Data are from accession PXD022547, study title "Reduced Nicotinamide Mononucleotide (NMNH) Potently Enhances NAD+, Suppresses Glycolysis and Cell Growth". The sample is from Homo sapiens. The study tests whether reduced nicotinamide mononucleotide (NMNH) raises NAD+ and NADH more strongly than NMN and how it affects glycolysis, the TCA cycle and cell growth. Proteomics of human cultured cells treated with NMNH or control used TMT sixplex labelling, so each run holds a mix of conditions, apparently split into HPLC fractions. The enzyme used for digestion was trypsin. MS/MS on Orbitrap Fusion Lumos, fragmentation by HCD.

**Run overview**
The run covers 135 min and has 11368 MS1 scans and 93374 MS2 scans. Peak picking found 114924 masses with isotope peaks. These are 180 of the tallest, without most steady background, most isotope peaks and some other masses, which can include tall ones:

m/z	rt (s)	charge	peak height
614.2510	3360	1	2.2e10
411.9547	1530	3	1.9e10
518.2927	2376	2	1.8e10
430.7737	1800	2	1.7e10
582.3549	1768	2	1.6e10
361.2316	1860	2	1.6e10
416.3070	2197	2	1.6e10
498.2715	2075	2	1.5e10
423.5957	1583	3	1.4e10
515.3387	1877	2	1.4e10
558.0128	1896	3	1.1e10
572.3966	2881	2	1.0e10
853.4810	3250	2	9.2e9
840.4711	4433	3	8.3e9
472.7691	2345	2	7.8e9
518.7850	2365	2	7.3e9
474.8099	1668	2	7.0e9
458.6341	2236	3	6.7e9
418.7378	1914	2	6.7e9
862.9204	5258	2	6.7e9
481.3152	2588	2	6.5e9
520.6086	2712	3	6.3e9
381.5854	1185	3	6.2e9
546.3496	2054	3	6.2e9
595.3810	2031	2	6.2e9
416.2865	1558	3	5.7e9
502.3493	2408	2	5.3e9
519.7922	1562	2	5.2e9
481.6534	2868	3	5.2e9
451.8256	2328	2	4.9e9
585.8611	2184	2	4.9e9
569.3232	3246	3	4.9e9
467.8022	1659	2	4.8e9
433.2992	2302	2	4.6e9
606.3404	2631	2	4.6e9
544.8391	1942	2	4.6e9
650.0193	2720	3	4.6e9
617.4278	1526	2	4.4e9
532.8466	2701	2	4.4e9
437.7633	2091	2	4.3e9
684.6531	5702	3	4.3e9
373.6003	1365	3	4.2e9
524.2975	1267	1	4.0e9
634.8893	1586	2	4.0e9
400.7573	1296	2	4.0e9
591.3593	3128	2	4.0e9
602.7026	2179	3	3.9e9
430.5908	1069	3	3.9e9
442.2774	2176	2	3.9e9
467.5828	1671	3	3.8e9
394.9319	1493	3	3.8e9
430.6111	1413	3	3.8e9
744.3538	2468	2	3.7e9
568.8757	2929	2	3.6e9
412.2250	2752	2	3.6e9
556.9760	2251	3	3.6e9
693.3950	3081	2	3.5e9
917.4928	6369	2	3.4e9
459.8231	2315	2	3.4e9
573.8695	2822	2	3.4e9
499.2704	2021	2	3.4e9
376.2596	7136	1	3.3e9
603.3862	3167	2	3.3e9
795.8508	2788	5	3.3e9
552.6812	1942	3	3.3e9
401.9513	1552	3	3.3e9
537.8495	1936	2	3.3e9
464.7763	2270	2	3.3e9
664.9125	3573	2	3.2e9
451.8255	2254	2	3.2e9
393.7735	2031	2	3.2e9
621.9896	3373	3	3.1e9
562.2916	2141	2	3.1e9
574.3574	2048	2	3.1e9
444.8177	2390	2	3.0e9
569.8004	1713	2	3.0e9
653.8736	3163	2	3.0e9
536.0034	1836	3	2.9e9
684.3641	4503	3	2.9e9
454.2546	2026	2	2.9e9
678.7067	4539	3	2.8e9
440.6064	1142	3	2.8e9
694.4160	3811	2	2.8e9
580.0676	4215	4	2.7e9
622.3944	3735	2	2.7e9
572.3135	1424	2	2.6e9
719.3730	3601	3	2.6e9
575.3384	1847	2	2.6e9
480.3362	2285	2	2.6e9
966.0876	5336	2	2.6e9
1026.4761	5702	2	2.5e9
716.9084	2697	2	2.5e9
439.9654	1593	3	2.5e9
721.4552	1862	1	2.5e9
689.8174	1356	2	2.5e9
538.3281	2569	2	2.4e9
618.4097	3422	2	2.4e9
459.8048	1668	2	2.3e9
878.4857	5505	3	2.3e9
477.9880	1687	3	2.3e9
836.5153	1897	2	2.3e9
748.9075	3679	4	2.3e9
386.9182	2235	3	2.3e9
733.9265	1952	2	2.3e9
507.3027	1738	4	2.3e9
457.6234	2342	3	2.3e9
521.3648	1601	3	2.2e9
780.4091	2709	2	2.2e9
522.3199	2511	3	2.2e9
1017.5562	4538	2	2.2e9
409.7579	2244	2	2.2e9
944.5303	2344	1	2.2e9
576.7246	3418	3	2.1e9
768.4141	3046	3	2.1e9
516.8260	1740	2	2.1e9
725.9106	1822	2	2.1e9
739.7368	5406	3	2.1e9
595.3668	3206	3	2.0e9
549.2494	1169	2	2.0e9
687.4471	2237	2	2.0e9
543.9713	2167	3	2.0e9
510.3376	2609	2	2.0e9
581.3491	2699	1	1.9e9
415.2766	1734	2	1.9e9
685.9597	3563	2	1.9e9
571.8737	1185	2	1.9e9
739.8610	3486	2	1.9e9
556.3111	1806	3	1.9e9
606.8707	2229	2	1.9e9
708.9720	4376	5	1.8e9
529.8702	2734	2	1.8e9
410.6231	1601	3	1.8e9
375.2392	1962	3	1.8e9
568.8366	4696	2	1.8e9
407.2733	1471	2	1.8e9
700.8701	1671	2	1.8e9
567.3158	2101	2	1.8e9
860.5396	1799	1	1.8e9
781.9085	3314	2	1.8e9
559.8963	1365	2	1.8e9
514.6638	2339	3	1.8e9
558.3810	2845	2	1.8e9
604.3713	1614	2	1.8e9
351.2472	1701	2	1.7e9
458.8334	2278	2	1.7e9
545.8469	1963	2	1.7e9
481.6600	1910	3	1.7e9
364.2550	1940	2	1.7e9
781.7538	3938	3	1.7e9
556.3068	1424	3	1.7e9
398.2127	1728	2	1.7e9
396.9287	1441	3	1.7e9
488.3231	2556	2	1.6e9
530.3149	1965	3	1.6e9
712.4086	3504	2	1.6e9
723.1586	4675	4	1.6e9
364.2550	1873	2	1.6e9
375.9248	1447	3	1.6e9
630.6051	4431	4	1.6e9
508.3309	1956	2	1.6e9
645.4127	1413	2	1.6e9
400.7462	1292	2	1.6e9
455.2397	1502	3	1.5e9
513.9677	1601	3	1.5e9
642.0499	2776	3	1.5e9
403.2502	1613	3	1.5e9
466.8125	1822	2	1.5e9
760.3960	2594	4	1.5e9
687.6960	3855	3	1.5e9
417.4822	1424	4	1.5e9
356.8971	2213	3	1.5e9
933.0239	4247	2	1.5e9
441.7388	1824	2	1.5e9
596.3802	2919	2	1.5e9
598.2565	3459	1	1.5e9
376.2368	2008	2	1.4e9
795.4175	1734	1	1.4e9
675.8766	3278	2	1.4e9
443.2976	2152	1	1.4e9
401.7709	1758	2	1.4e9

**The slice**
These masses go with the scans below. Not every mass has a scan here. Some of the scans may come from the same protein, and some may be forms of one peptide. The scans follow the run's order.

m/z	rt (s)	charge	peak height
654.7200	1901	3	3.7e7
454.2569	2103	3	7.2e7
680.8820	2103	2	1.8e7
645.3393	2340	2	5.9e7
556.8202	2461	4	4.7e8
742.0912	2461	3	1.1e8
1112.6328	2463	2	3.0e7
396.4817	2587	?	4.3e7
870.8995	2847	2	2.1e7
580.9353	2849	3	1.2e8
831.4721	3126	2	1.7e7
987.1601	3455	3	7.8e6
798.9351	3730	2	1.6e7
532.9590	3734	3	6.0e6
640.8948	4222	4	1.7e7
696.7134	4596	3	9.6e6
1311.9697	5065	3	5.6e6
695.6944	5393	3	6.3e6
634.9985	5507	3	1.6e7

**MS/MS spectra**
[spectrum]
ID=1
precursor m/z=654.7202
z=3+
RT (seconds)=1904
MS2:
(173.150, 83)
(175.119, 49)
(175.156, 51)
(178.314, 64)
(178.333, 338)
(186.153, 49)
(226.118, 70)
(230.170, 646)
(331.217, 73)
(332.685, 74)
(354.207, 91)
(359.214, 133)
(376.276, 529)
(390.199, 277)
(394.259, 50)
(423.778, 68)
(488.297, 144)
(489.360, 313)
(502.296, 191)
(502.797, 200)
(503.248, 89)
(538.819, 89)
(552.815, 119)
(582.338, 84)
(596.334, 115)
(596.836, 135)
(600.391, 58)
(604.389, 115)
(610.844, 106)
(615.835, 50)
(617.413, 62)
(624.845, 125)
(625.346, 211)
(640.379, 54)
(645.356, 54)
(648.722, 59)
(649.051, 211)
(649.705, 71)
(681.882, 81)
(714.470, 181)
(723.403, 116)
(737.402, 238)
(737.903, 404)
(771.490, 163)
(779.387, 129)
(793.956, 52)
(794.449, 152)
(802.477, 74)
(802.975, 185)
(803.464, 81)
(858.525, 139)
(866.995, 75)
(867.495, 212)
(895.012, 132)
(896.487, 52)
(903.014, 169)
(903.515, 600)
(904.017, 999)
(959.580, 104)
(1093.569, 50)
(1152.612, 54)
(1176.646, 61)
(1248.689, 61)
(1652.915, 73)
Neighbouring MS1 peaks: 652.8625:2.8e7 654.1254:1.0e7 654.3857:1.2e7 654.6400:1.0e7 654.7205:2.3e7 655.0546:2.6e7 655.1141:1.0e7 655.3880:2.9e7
Candidate peptides:
- [TMT6plex]-EAK[TMT6plex]SETSGPQIK[TMT6plex] (confidence 99%)
Protein: Nuclear migration protein nudC (NUDC, Q9Y266)
Annotation: y1 +K[TMT6plex] = 376.276; y2 +I = 489.360; y3 +Q = 617.413; y4 +P = 714.470; y5 +G = 771.490; y6 +S = 858.525; y7 +T = 959.580; y11^2 = 802.477; b1 +[TMT6plex]-E = 359.214; b3^2 +AK[TMT6plex] = 394.259; b5^2 +SE = 502.296; b6^2 +T = 552.815; b7^2 +S = 596.334; b8 +G = 1248.689; b8^2 = 624.845; b10^2 +PQ = 737.402; b11^2 +I = 793.956; y3-NH3 = 600.391; b8-H2O^2 = 615.835; a1 = 331.217; p-H2O^3 = 648.722; p-NH3^3 = 649.051; intact tag = 230.170; b5^2 isotope = 502.797; b7^2 isotope = 596.836; b10^2 isotope = 737.903

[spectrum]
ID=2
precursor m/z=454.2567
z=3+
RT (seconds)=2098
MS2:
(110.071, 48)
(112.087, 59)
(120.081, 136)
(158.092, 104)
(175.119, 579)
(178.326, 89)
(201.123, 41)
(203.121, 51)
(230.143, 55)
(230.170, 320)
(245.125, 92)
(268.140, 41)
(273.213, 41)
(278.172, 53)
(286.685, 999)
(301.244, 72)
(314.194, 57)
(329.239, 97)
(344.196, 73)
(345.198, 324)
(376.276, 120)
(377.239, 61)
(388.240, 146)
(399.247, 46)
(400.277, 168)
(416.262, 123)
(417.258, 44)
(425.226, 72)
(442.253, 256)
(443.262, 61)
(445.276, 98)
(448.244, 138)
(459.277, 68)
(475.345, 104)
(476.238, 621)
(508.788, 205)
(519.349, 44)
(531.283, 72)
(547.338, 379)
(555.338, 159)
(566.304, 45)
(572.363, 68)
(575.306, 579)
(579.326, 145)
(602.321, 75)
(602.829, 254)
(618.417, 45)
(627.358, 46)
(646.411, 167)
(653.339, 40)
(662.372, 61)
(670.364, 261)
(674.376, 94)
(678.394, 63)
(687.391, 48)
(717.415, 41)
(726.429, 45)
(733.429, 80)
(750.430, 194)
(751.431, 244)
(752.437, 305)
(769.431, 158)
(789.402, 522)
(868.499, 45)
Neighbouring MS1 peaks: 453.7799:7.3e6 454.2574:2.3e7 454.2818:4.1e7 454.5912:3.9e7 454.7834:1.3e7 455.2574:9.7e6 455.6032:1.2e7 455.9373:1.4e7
Candidate peptides:
- [TMT6plex]-DMVVDIQRR (confidence 99%)
Protein: Nuclear migration protein nudC (NUDC, Q9Y266)
Annotation: y1 +R = 175.119; y3 +QR = 459.277; y3^2 = 230.143; y4 +I = 572.363; y4^2 = 286.685; y5 +D = 687.391; y5^2 = 344.196; y8^2 +MVV = 508.788; b1 +[TMT6plex]-D = 345.198; b2 +M = 476.238; b3 +V = 575.306; b4 +V = 674.376; b5 +D = 789.402; y1-NH3 = 158.092; y2-NH3 = 314.194; y3-NH3 = 442.253; y4-NH3 = 555.338; y4-NH3^2 = 278.172; y5-NH3 = 670.364; y6-NH3 = 769.431; y7-NH3 = 868.499; a2 = 448.244; immonium R-NH3 = 112.087; intact tag = 230.170

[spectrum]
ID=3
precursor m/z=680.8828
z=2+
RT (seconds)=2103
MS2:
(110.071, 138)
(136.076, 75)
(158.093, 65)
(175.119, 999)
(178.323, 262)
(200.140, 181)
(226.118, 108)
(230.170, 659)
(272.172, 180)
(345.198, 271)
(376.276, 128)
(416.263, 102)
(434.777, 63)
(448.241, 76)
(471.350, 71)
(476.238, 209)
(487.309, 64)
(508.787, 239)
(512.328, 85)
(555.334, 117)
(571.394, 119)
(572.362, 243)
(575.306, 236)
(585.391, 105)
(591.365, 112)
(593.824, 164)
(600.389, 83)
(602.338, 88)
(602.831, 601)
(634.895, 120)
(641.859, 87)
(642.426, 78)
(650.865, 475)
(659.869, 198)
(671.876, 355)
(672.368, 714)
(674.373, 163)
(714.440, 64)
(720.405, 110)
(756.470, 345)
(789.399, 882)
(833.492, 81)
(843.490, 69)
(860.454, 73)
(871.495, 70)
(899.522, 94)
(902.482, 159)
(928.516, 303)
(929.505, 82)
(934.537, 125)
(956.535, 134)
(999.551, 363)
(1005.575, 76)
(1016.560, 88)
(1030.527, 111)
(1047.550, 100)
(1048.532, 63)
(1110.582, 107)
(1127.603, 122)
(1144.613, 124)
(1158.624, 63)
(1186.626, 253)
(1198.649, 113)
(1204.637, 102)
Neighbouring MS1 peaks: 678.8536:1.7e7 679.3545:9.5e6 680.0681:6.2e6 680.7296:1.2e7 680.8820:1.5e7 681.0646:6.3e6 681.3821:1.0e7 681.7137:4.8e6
Same neutral mass as scan 2, in a different charge state and at about the same time. Shared peaks include scan 2's b1, b2, b3, b4, b5, y1, y4 and y8^2.
Candidate peptides:
- [TMT6plex]-DMVVDIQRR (confidence 99%)
Protein: Nuclear migration protein nudC (NUDC, Q9Y266)
Annotation: y1 +R = 175.119; y4 +IQR = 572.362; y8 = 1016.560; y8^2 = 508.787; b1 +[TMT6plex]-D = 345.198; b2 +M = 476.238; b3 +V = 575.306; b4 +V = 674.373; b5 +D = 789.399; b6 +I = 902.482; b8 +QR = 1186.626; b8^2 = 593.824; y1-NH3 = 158.093; y4-NH3 = 555.334; y8-NH3 = 999.551; a2 = 448.241; p-H2O^2 = 671.876; p-NH3^2 = 672.368; intact tag = 230.170

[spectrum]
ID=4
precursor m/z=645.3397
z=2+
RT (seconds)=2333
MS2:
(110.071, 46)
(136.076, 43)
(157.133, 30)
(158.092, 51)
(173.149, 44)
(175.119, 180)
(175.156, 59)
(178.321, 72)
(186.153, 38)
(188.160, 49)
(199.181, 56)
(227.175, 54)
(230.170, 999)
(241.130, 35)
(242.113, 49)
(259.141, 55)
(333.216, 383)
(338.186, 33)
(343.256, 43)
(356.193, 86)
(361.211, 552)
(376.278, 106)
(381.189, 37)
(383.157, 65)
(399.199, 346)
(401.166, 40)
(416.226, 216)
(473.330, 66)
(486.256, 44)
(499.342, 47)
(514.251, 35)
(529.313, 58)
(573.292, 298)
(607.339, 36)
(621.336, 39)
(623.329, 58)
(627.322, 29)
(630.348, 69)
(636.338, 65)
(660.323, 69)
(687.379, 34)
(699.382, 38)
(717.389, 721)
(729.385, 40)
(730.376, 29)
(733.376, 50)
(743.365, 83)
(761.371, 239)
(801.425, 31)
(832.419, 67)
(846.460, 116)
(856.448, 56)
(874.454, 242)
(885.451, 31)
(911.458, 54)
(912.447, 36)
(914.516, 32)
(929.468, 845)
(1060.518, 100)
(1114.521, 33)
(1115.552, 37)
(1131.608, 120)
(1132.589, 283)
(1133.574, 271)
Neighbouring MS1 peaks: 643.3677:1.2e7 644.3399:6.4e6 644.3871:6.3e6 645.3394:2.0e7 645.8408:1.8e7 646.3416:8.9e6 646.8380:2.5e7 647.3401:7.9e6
Candidate peptides:
- [TMT6plex]-MPDSTLPGSR (confidence 99%)
Protein: Prostaglandin F2 receptor negative regulator (PTGFRN, Q9P2B2)
Annotation: y1 +R = 175.119; y4 +PGS = 416.226; y5 +L = 529.313; y7 +ST = 717.389; y8 +D = 832.419; y9 +P = 929.468; b1 +[TMT6plex]-M = 361.211; b3 +PD = 573.292; b4 +S = 660.323; b5 +T = 761.371; b6 +L = 874.454; b9 +PGS = 1115.552; y1-NH3 = 158.092; y4-NH3 = 399.199; y7-H2O = 699.382; y9-H2O = 911.458; y9-NH3 = 912.447; b5-H2O = 743.365; b6-H2O = 856.448; a1 = 333.216; a5 = 733.376; a6 = 846.460; p-H2O^2 = 636.338; internal-PGS = 242.113; internal-PDST = 401.166; internal-PDSTL = 514.251; intact tag = 230.170

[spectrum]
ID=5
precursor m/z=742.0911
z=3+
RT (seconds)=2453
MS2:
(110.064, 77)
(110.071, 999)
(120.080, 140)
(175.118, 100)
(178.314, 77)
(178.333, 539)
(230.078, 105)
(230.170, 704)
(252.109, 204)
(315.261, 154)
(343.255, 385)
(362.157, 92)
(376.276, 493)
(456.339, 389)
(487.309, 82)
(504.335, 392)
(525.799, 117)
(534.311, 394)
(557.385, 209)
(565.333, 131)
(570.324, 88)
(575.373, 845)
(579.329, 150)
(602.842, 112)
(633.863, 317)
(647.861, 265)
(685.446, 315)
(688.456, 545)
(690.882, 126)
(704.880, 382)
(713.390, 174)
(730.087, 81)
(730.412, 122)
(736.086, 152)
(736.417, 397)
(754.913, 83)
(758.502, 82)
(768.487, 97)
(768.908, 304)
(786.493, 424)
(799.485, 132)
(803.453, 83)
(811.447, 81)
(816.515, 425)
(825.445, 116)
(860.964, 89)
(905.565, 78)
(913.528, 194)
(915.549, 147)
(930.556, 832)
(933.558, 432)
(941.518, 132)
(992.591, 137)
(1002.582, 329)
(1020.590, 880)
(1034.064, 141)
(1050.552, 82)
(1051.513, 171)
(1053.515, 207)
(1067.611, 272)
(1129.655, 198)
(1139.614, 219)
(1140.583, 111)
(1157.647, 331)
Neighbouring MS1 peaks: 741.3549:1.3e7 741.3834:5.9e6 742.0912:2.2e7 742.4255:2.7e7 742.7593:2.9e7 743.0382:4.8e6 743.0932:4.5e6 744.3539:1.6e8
Candidate peptides:
- [TMT6plex]-LITQTFSHHNQLAQK[TMT6plex] (confidence 99%)
Protein: Nuclear migration protein nudC (NUDC, Q9Y266)
Annotation: y1 +K[TMT6plex] = 376.276; y2 +Q = 504.335; y3 +A = 575.373; y4 +L = 688.456; y5 +Q = 816.515; y6 +N = 930.556; y7 +H = 1067.611; y7^2 = 534.311; y8^2 +H = 602.842; y14^2 = 941.518; b1 +[TMT6plex]-L = 343.255; b2 +I = 456.339; b3 +T = 557.385; b4 +Q = 685.446; b5 +T = 786.493; b6 +F = 933.558; b7 +S = 1020.590; b8 +H = 1157.647; b8^2 = 579.329; b9^2 +H = 647.861; b10^2 +N = 704.880; b11^2 +Q = 768.908; b12^2 +L = 825.445; b13^2 +A = 860.964; y2-NH3 = 487.309; y5-NH3 = 799.485; y6-NH3 = 913.528; y7-NH3^2 = 525.799; b5-H2O = 768.487; b6-H2O = 915.549; b7-H2O = 1002.582; b8-H2O^2 = 570.324; a1 = 315.261; a5 = 758.502; a6 = 905.565; a7 = 992.591; a8 = 1129.655; p-H2O^3 = 736.086; p-NH3^3 = 736.417; internal-HN = 252.109; internal-SHH = 362.157; immonium H = 110.071; immonium F = 120.080; intact tag = 230.170

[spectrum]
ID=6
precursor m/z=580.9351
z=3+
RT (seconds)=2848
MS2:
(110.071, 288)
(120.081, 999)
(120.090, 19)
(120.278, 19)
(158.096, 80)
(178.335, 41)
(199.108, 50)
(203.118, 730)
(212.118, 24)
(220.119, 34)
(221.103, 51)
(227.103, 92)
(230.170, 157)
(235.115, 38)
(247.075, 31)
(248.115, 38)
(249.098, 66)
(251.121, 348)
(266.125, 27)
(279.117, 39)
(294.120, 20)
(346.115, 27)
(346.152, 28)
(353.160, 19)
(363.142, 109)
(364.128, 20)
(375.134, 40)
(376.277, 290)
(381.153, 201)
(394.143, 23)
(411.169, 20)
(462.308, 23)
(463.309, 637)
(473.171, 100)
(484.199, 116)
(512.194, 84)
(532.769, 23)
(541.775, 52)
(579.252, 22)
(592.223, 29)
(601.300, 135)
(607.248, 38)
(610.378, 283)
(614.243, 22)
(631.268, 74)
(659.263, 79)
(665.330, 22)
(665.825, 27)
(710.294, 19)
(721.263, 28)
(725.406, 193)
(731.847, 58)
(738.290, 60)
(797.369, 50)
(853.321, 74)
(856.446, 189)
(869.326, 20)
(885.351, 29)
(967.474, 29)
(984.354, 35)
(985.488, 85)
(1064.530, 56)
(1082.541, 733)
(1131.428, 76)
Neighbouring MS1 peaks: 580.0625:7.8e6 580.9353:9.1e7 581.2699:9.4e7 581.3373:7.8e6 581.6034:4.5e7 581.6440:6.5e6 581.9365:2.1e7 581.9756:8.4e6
Candidate peptides:
- FMDQHPEMDFSK[TMT6plex] (confidence 99%)
Protein: Nuclear migration protein nudC (NUDC, Q9Y266)
Annotation: y1 +K[TMT6plex] = 376.277; y2 +S = 463.309; y3 +F = 610.378; y4 +D = 725.406; y5 +M = 856.446; y6 +E = 985.488; y7 +P = 1082.541; y7^2 = 541.775; y10^2 +DQH = 731.847; y11^2 +M = 797.369; b2 +FM = 279.117; b3 +D = 394.143; b5 +QH = 659.263; b7 +PE = 885.351; b9 +MD = 1131.428; y6-H2O = 967.474; y7-H2O = 1064.530; y7-H2O^2 = 532.769; y8-H2O^2 = 601.300; y9-H2O^2 = 665.330; y9-NH3^2 = 665.825; a2 = 251.121; a5 = 631.268; internal-PE-CO = 199.108; internal-PE = 227.103; internal-MD = 247.075; internal-QH = 266.125; internal-MDQ = 375.134; internal-DQH = 381.153; internal-PEMD = 473.171; internal-MDQH = 512.194; immonium H = 110.071; immonium F = 120.081; intact tag = 230.170

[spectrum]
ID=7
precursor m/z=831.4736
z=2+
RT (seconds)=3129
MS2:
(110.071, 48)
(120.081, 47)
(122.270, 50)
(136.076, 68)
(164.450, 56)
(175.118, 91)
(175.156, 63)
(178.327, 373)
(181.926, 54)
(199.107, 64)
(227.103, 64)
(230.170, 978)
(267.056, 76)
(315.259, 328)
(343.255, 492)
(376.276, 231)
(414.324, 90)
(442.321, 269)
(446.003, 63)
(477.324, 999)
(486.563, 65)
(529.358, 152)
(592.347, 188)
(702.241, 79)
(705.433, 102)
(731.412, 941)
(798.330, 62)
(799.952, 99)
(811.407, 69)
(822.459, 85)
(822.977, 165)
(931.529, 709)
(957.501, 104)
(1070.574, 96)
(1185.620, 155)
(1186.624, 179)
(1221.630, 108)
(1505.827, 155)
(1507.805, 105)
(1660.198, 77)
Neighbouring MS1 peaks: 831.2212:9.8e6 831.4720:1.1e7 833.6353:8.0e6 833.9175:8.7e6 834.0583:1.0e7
Candidate peptides:
- [TMT6plex]-LVSSDPEIN[Deamidated]TK[TMT6plex] (confidence 99%)
Protein: Nuclear migration protein nudC (NUDC, Q9Y266)
Annotation: y1 +K[TMT6plex] = 376.276; y2 +T = 477.324; y3 +N[Deamidated] = 592.347; y4 +I = 705.433; y6 +PE = 931.529; b1 +[TMT6plex]-L = 343.255; b2 +V = 442.321; b3 +S = 529.358; b5 +SD = 731.412; b7 +PE = 957.501; b9 +IN[Deamidated] = 1185.620; a1 = 315.259; a2 = 414.324; p-H2O^2 = 822.459; internal-PE-CO = 199.107; internal-PE = 227.103; intact tag = 230.170; b9 isotope = 1186.624

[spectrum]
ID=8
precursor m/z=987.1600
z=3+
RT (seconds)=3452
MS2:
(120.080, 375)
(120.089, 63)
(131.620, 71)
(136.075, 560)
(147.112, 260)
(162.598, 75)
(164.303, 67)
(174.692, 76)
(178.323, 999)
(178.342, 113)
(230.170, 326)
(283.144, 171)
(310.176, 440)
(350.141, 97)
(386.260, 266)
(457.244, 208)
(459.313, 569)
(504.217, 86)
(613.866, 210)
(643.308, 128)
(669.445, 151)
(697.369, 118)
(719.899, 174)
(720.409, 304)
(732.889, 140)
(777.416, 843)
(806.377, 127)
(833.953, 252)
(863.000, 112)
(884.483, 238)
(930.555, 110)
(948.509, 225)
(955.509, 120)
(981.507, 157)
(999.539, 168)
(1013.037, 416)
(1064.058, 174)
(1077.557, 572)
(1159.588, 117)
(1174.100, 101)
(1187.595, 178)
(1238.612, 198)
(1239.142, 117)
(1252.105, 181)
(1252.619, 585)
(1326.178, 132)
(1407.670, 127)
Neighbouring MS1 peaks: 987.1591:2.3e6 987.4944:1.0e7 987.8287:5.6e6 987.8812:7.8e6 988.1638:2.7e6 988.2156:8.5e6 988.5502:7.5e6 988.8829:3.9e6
Candidate peptides: not identified

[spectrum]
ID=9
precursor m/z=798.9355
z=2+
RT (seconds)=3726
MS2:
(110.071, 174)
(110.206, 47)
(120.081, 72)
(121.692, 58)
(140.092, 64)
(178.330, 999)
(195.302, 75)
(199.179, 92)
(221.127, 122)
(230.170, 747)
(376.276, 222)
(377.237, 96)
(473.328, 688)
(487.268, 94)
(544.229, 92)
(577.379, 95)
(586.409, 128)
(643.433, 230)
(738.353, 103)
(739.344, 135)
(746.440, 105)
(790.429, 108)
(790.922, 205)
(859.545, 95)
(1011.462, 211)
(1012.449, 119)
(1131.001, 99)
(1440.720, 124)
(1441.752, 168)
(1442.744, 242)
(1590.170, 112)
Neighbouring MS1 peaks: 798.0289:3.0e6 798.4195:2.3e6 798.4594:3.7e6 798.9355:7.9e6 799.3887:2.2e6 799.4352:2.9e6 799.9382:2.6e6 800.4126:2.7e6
Candidate peptides:
- [TMT6plex]-FC[Carbamidomethyl]SNLC[Carbamidomethyl]LPK[TMT6plex] (confidence 99%)
Protein: Transcription initiation factor IIB (GTF2B, Q00403)
Annotation: y1 +K[TMT6plex] = 376.276; y2 +P = 473.328; y3 +L = 586.409; y4 +C[Carbamidomethyl] = 746.440; b1 +[TMT6plex]-F = 377.237; b4 +C[Carbamidomethyl]SN = 738.353; b6 +LC[Carbamidomethyl] = 1011.462; p-NH3^2 = 790.429; immonium F = 120.081; intact tag = 230.170

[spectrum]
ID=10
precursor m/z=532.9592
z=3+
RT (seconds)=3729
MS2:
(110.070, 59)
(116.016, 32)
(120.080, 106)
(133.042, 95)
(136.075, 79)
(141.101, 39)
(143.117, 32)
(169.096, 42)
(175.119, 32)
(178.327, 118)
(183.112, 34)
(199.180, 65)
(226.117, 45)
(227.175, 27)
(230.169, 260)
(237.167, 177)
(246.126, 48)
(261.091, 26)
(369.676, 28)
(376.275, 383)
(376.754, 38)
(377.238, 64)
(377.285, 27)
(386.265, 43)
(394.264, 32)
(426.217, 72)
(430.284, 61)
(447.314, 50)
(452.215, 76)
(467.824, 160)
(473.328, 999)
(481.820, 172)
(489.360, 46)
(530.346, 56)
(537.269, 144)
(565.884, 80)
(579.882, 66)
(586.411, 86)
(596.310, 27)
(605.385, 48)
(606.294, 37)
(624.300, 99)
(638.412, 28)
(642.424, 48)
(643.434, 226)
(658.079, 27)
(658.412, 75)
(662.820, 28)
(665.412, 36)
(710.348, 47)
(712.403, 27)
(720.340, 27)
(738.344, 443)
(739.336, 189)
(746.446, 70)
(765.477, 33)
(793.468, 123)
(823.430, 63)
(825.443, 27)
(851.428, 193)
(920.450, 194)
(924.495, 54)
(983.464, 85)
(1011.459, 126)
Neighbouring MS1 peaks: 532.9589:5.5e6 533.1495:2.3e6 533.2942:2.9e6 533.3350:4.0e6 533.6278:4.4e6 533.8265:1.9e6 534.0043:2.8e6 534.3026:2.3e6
Same neutral mass as scan 9, at another charge and at about the same time. Shared peaks include scan 9's b1, b4, b6, y1, y2, y3 and y4.
Candidate peptides:
- [TMT6plex]-FC[Carbamidomethyl]SNLC[Carbamidomethyl]LPK[TMT6plex] (confidence 99%)
Protein: Transcription initiation factor IIB (GTF2B, Q00403)
Annotation: y1 +K[TMT6plex] = 376.275; y2 +P = 473.328; y2^2 = 237.167; y3 +L = 586.411; y4 +C[Carbamidomethyl] = 746.446; b1 +[TMT6plex]-F = 377.238; b2 +C[Carbamidomethyl] = 537.269; b3 +S = 624.300; b4 +N = 738.344; b5 +L = 851.428; b6 +C[Carbamidomethyl] = 1011.459; b3-H2O = 606.294; a3 = 596.310; a4 = 710.348; a5 = 823.430; a6 = 983.464; immonium F = 120.080; immonium C(cam) = 133.042; intact tag = 230.169

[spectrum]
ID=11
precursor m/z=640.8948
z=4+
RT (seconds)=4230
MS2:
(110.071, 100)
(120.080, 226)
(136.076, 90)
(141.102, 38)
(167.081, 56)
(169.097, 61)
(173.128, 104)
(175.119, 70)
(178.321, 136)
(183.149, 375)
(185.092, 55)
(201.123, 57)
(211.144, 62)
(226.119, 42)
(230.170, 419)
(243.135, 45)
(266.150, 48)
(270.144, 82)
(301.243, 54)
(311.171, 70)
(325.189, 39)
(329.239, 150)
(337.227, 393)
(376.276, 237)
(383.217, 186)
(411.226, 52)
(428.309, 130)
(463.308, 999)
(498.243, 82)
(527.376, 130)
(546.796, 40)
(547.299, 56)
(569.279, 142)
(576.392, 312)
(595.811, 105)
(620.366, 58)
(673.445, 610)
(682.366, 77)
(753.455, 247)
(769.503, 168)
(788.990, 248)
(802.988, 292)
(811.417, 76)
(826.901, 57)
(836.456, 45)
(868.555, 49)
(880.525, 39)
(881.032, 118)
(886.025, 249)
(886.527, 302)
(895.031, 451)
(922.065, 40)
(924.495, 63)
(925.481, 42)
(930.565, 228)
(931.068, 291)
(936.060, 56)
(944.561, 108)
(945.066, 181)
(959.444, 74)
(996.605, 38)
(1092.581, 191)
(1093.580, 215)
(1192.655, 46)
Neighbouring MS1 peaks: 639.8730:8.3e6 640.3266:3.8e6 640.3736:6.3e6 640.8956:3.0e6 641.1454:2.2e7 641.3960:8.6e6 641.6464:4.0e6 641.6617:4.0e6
Candidate peptides:
- [TMT6plex]-VVVLEVQQRPQVPSVPISK[TMT6plex] (confidence 99%)
Protein: Ubiquitin carboxyl-terminal hydrolase 19 (USP19, O94966)
Annotation: y1 +K[TMT6plex] = 376.276; y2 +S = 463.308; y3 +I = 576.392; y4 +P = 673.445; y4^2 = 337.227; b1 +[TMT6plex]-V = 329.239; b2 +V = 428.309; b3 +V = 527.376; b5 +LE = 769.503; b11^2 = 753.455; b12^2 +V = 802.988; b14^2 +PS = 895.031; b15^2 +V = 944.561; b14-H2O^2 = 886.025; b15-NH3^2 = 936.060; a1 = 301.243; internal-PS-H2O = 167.081; internal-IS-CO = 173.128; internal-PI-CO = 183.149; internal-PS = 185.092; internal-IS = 201.123; internal-PI = 211.144; internal-PQ = 226.119; internal-LE = 243.135; internal-PQV = 325.189; intact tag = 230.170; b14-H2O^2 isotope = 886.527; b15^2 isotope = 945.066

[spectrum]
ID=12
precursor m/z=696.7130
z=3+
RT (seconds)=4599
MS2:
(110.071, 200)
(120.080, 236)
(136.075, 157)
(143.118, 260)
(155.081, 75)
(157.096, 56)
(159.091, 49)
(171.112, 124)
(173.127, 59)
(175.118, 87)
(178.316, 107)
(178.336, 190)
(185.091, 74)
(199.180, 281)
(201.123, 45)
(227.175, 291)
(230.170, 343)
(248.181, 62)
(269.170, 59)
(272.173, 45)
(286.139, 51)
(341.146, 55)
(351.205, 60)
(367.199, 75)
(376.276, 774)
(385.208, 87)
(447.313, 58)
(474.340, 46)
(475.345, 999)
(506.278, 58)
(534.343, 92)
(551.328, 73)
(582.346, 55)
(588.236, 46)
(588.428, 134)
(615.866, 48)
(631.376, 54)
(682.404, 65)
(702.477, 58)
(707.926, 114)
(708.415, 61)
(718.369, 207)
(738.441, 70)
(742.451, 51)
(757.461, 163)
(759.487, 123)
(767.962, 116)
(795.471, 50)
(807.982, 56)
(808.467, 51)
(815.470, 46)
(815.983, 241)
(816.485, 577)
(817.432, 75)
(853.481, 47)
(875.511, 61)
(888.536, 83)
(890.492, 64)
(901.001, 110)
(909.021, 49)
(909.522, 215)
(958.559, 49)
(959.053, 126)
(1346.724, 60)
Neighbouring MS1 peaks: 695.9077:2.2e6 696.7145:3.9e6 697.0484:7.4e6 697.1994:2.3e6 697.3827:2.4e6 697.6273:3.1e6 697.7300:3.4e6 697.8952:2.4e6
Candidate peptides:
- ILMPSLSPTMEEGNIVK[TMT6plex] (confidence 99%)
Protein: Pyruvate dehydrogenase protein X component, mitochondrial (PDHX, O00330)
Annotation: y1 +K[TMT6plex] = 376.276; y2 +V = 475.345; y3 +I = 588.428; y4 +N = 702.477; y5 +G = 759.487; y6 +E = 888.536; y10 = 1346.724; y13^2 +SLS = 817.432; b2 +IL = 227.175; a2 = 199.180; internal-SPT = 286.139; internal-PSLS = 385.208; internal-PTMEE = 588.236; intact tag = 230.170

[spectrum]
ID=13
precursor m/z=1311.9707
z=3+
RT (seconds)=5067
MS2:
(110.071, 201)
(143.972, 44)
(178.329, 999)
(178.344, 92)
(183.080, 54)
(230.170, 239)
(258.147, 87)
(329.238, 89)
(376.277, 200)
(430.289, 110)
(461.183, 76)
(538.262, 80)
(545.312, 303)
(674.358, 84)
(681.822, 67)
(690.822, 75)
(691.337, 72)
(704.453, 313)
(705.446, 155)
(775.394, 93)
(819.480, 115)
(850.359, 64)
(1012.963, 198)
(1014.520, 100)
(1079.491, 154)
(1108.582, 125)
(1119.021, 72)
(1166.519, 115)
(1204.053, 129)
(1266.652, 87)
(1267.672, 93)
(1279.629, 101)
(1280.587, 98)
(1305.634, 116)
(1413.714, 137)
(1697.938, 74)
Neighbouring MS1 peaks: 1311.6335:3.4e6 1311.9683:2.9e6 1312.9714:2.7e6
Candidate peptides: unknown

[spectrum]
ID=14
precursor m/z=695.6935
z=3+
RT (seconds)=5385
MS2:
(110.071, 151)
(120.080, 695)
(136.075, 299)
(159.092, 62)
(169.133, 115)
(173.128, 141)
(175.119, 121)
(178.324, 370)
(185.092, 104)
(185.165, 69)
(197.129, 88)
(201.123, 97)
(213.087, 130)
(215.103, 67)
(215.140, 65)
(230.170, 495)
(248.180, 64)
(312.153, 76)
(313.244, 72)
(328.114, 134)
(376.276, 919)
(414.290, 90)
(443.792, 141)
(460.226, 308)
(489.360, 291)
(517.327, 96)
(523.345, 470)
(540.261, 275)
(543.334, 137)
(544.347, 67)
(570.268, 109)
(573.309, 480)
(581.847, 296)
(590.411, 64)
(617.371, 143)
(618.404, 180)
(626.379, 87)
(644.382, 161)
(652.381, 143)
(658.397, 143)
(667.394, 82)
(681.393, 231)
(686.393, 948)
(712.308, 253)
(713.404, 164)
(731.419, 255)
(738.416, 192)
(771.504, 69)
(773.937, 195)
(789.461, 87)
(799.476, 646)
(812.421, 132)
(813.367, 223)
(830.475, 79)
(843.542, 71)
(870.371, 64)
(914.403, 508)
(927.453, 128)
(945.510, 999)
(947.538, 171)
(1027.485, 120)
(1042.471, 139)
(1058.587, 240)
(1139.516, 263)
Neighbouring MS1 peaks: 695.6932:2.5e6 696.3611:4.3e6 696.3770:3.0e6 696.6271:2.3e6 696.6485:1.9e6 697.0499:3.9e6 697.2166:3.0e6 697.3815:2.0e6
Candidate peptides:
- [TMT6plex]-ALETSVDLITTGDFMSR (confidence 99%)
Protein: Transcription initiation factor IIB (GTF2B, Q00403)
Annotation: y1 +R = 175.119; y4 +FMS = 540.261; y6 +GD = 712.308; y8 +TT = 914.403; y9 +I = 1027.485; b2 +[TMT6plex]-AL = 414.290; b3 +E = 543.334; b4 +T = 644.382; b5 +S = 731.419; b6 +V = 830.475; b7 +D = 945.510; b8 +L = 1058.587; b5-H2O = 713.404; immonium F = 120.080; intact tag = 230.170

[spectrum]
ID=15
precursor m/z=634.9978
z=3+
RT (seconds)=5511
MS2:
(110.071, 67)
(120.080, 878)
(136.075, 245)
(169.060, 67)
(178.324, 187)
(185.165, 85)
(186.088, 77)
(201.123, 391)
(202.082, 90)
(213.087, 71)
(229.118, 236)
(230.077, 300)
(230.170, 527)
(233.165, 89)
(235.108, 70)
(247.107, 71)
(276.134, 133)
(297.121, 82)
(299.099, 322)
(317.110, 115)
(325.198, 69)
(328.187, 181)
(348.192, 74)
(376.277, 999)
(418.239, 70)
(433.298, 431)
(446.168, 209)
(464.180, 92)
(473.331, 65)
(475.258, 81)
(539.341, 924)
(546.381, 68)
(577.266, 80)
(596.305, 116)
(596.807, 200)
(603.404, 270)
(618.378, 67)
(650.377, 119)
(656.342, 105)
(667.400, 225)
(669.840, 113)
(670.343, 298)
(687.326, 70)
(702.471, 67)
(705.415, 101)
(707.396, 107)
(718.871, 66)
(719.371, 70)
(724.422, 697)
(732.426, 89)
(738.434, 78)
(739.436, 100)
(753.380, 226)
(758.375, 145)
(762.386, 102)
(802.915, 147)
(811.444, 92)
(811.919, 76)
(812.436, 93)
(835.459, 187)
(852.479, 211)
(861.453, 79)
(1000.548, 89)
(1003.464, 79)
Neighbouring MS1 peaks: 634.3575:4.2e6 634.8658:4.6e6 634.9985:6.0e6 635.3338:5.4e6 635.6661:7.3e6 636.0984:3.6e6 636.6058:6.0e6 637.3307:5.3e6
Candidate peptides:
- NDSFIVDLFQGQYK[TMT6plex] (confidence 99%)
Protein: Ubiquitin carboxyl-terminal hydrolase 19 (USP19, O94966)
Annotation: y1 +K[TMT6plex] = 376.277; y2 +Y = 539.341; y3 +Q = 667.400; y4 +G = 724.422; y5 +Q = 852.479; b2 +ND = 230.077; b3 +S = 317.110; b4 +F = 464.180; b5 +I = 577.266; y3-NH3 = 650.377; y4-NH3 = 707.396; y5-NH3 = 835.459; b3-H2O = 299.099; b4-H2O = 446.168; a2 = 202.082; internal-QG = 186.088; internal-DL-CO = 201.123; internal-DL = 229.118; internal-SF = 235.108; internal-FQ = 276.134; internal-IVD = 328.187; internal-SFI = 348.192; internal-FIVD = 475.258; immonium F = 120.080; immonium Y = 136.075; intact tag = 230.170

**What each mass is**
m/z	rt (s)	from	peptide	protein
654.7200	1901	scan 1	[TMT6plex]-EAK[TMT6plex]SETSGPQIK[TMT6plex]	NUDC
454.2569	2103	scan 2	[TMT6plex]-DMVVDIQRR	NUDC
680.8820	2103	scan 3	[TMT6plex]-DMVVDIQRR	NUDC
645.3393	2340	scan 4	[TMT6plex]-MPDSTLPGSR	PTGFRN
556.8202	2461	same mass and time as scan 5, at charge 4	[TMT6plex]-LITQTFSHHNQLAQK[TMT6plex]	NUDC
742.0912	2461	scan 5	[TMT6plex]-LITQTFSHHNQLAQK[TMT6plex]	NUDC
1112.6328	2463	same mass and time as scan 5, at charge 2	[TMT6plex]-LITQTFSHHNQLAQK[TMT6plex]	NUDC
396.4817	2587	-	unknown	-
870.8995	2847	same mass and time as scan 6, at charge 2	FMDQHPEMDFSK[TMT6plex]	NUDC
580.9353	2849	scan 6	FMDQHPEMDFSK[TMT6plex]	NUDC
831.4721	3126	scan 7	[TMT6plex]-LVSSDPEIN[Deamidated]TK[TMT6plex]	NUDC
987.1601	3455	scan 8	unknown	-
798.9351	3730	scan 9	[TMT6plex]-FC[Carbamidomethyl]SNLC[Carbamidomethyl]LPK[TMT6plex]	GTF2B
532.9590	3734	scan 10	[TMT6plex]-FC[Carbamidomethyl]SNLC[Carbamidomethyl]LPK[TMT6plex]	GTF2B
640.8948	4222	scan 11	[TMT6plex]-VVVLEVQQRPQVPSVPISK[TMT6plex]	USP19
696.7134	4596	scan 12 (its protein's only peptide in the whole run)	ILMPSLSPTMEEGNIVK[TMT6plex]	PDHX (rests on one peptide)
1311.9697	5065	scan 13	unknown	-
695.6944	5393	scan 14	[TMT6plex]-ALETSVDLITTGDFMSR	GTF2B
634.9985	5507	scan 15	NDSFIVDLFQGQYK[TMT6plex]	USP19

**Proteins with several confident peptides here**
- Scans 1, 2, 3, 5, 6 and 7: 5 peptides of Nuclear migration protein nudC (NUDC, Q9Y266). These scans cover residues 54-68, 94-105, 197-205, 257-267 and 316-327 of its 331 residues.
- Scans 9, 10 and 14: 2 peptides of Transcription initiation factor IIB (GTF2B, Q00403). These scans cover residues 201-226 of its 316 residues.
- Scans 11 and 15: 2 peptides of Ubiquitin carboxyl-terminal hydrolase 19 (USP19, O94966). These scans cover residues 638-651 and 772-790 of its 1318 residues.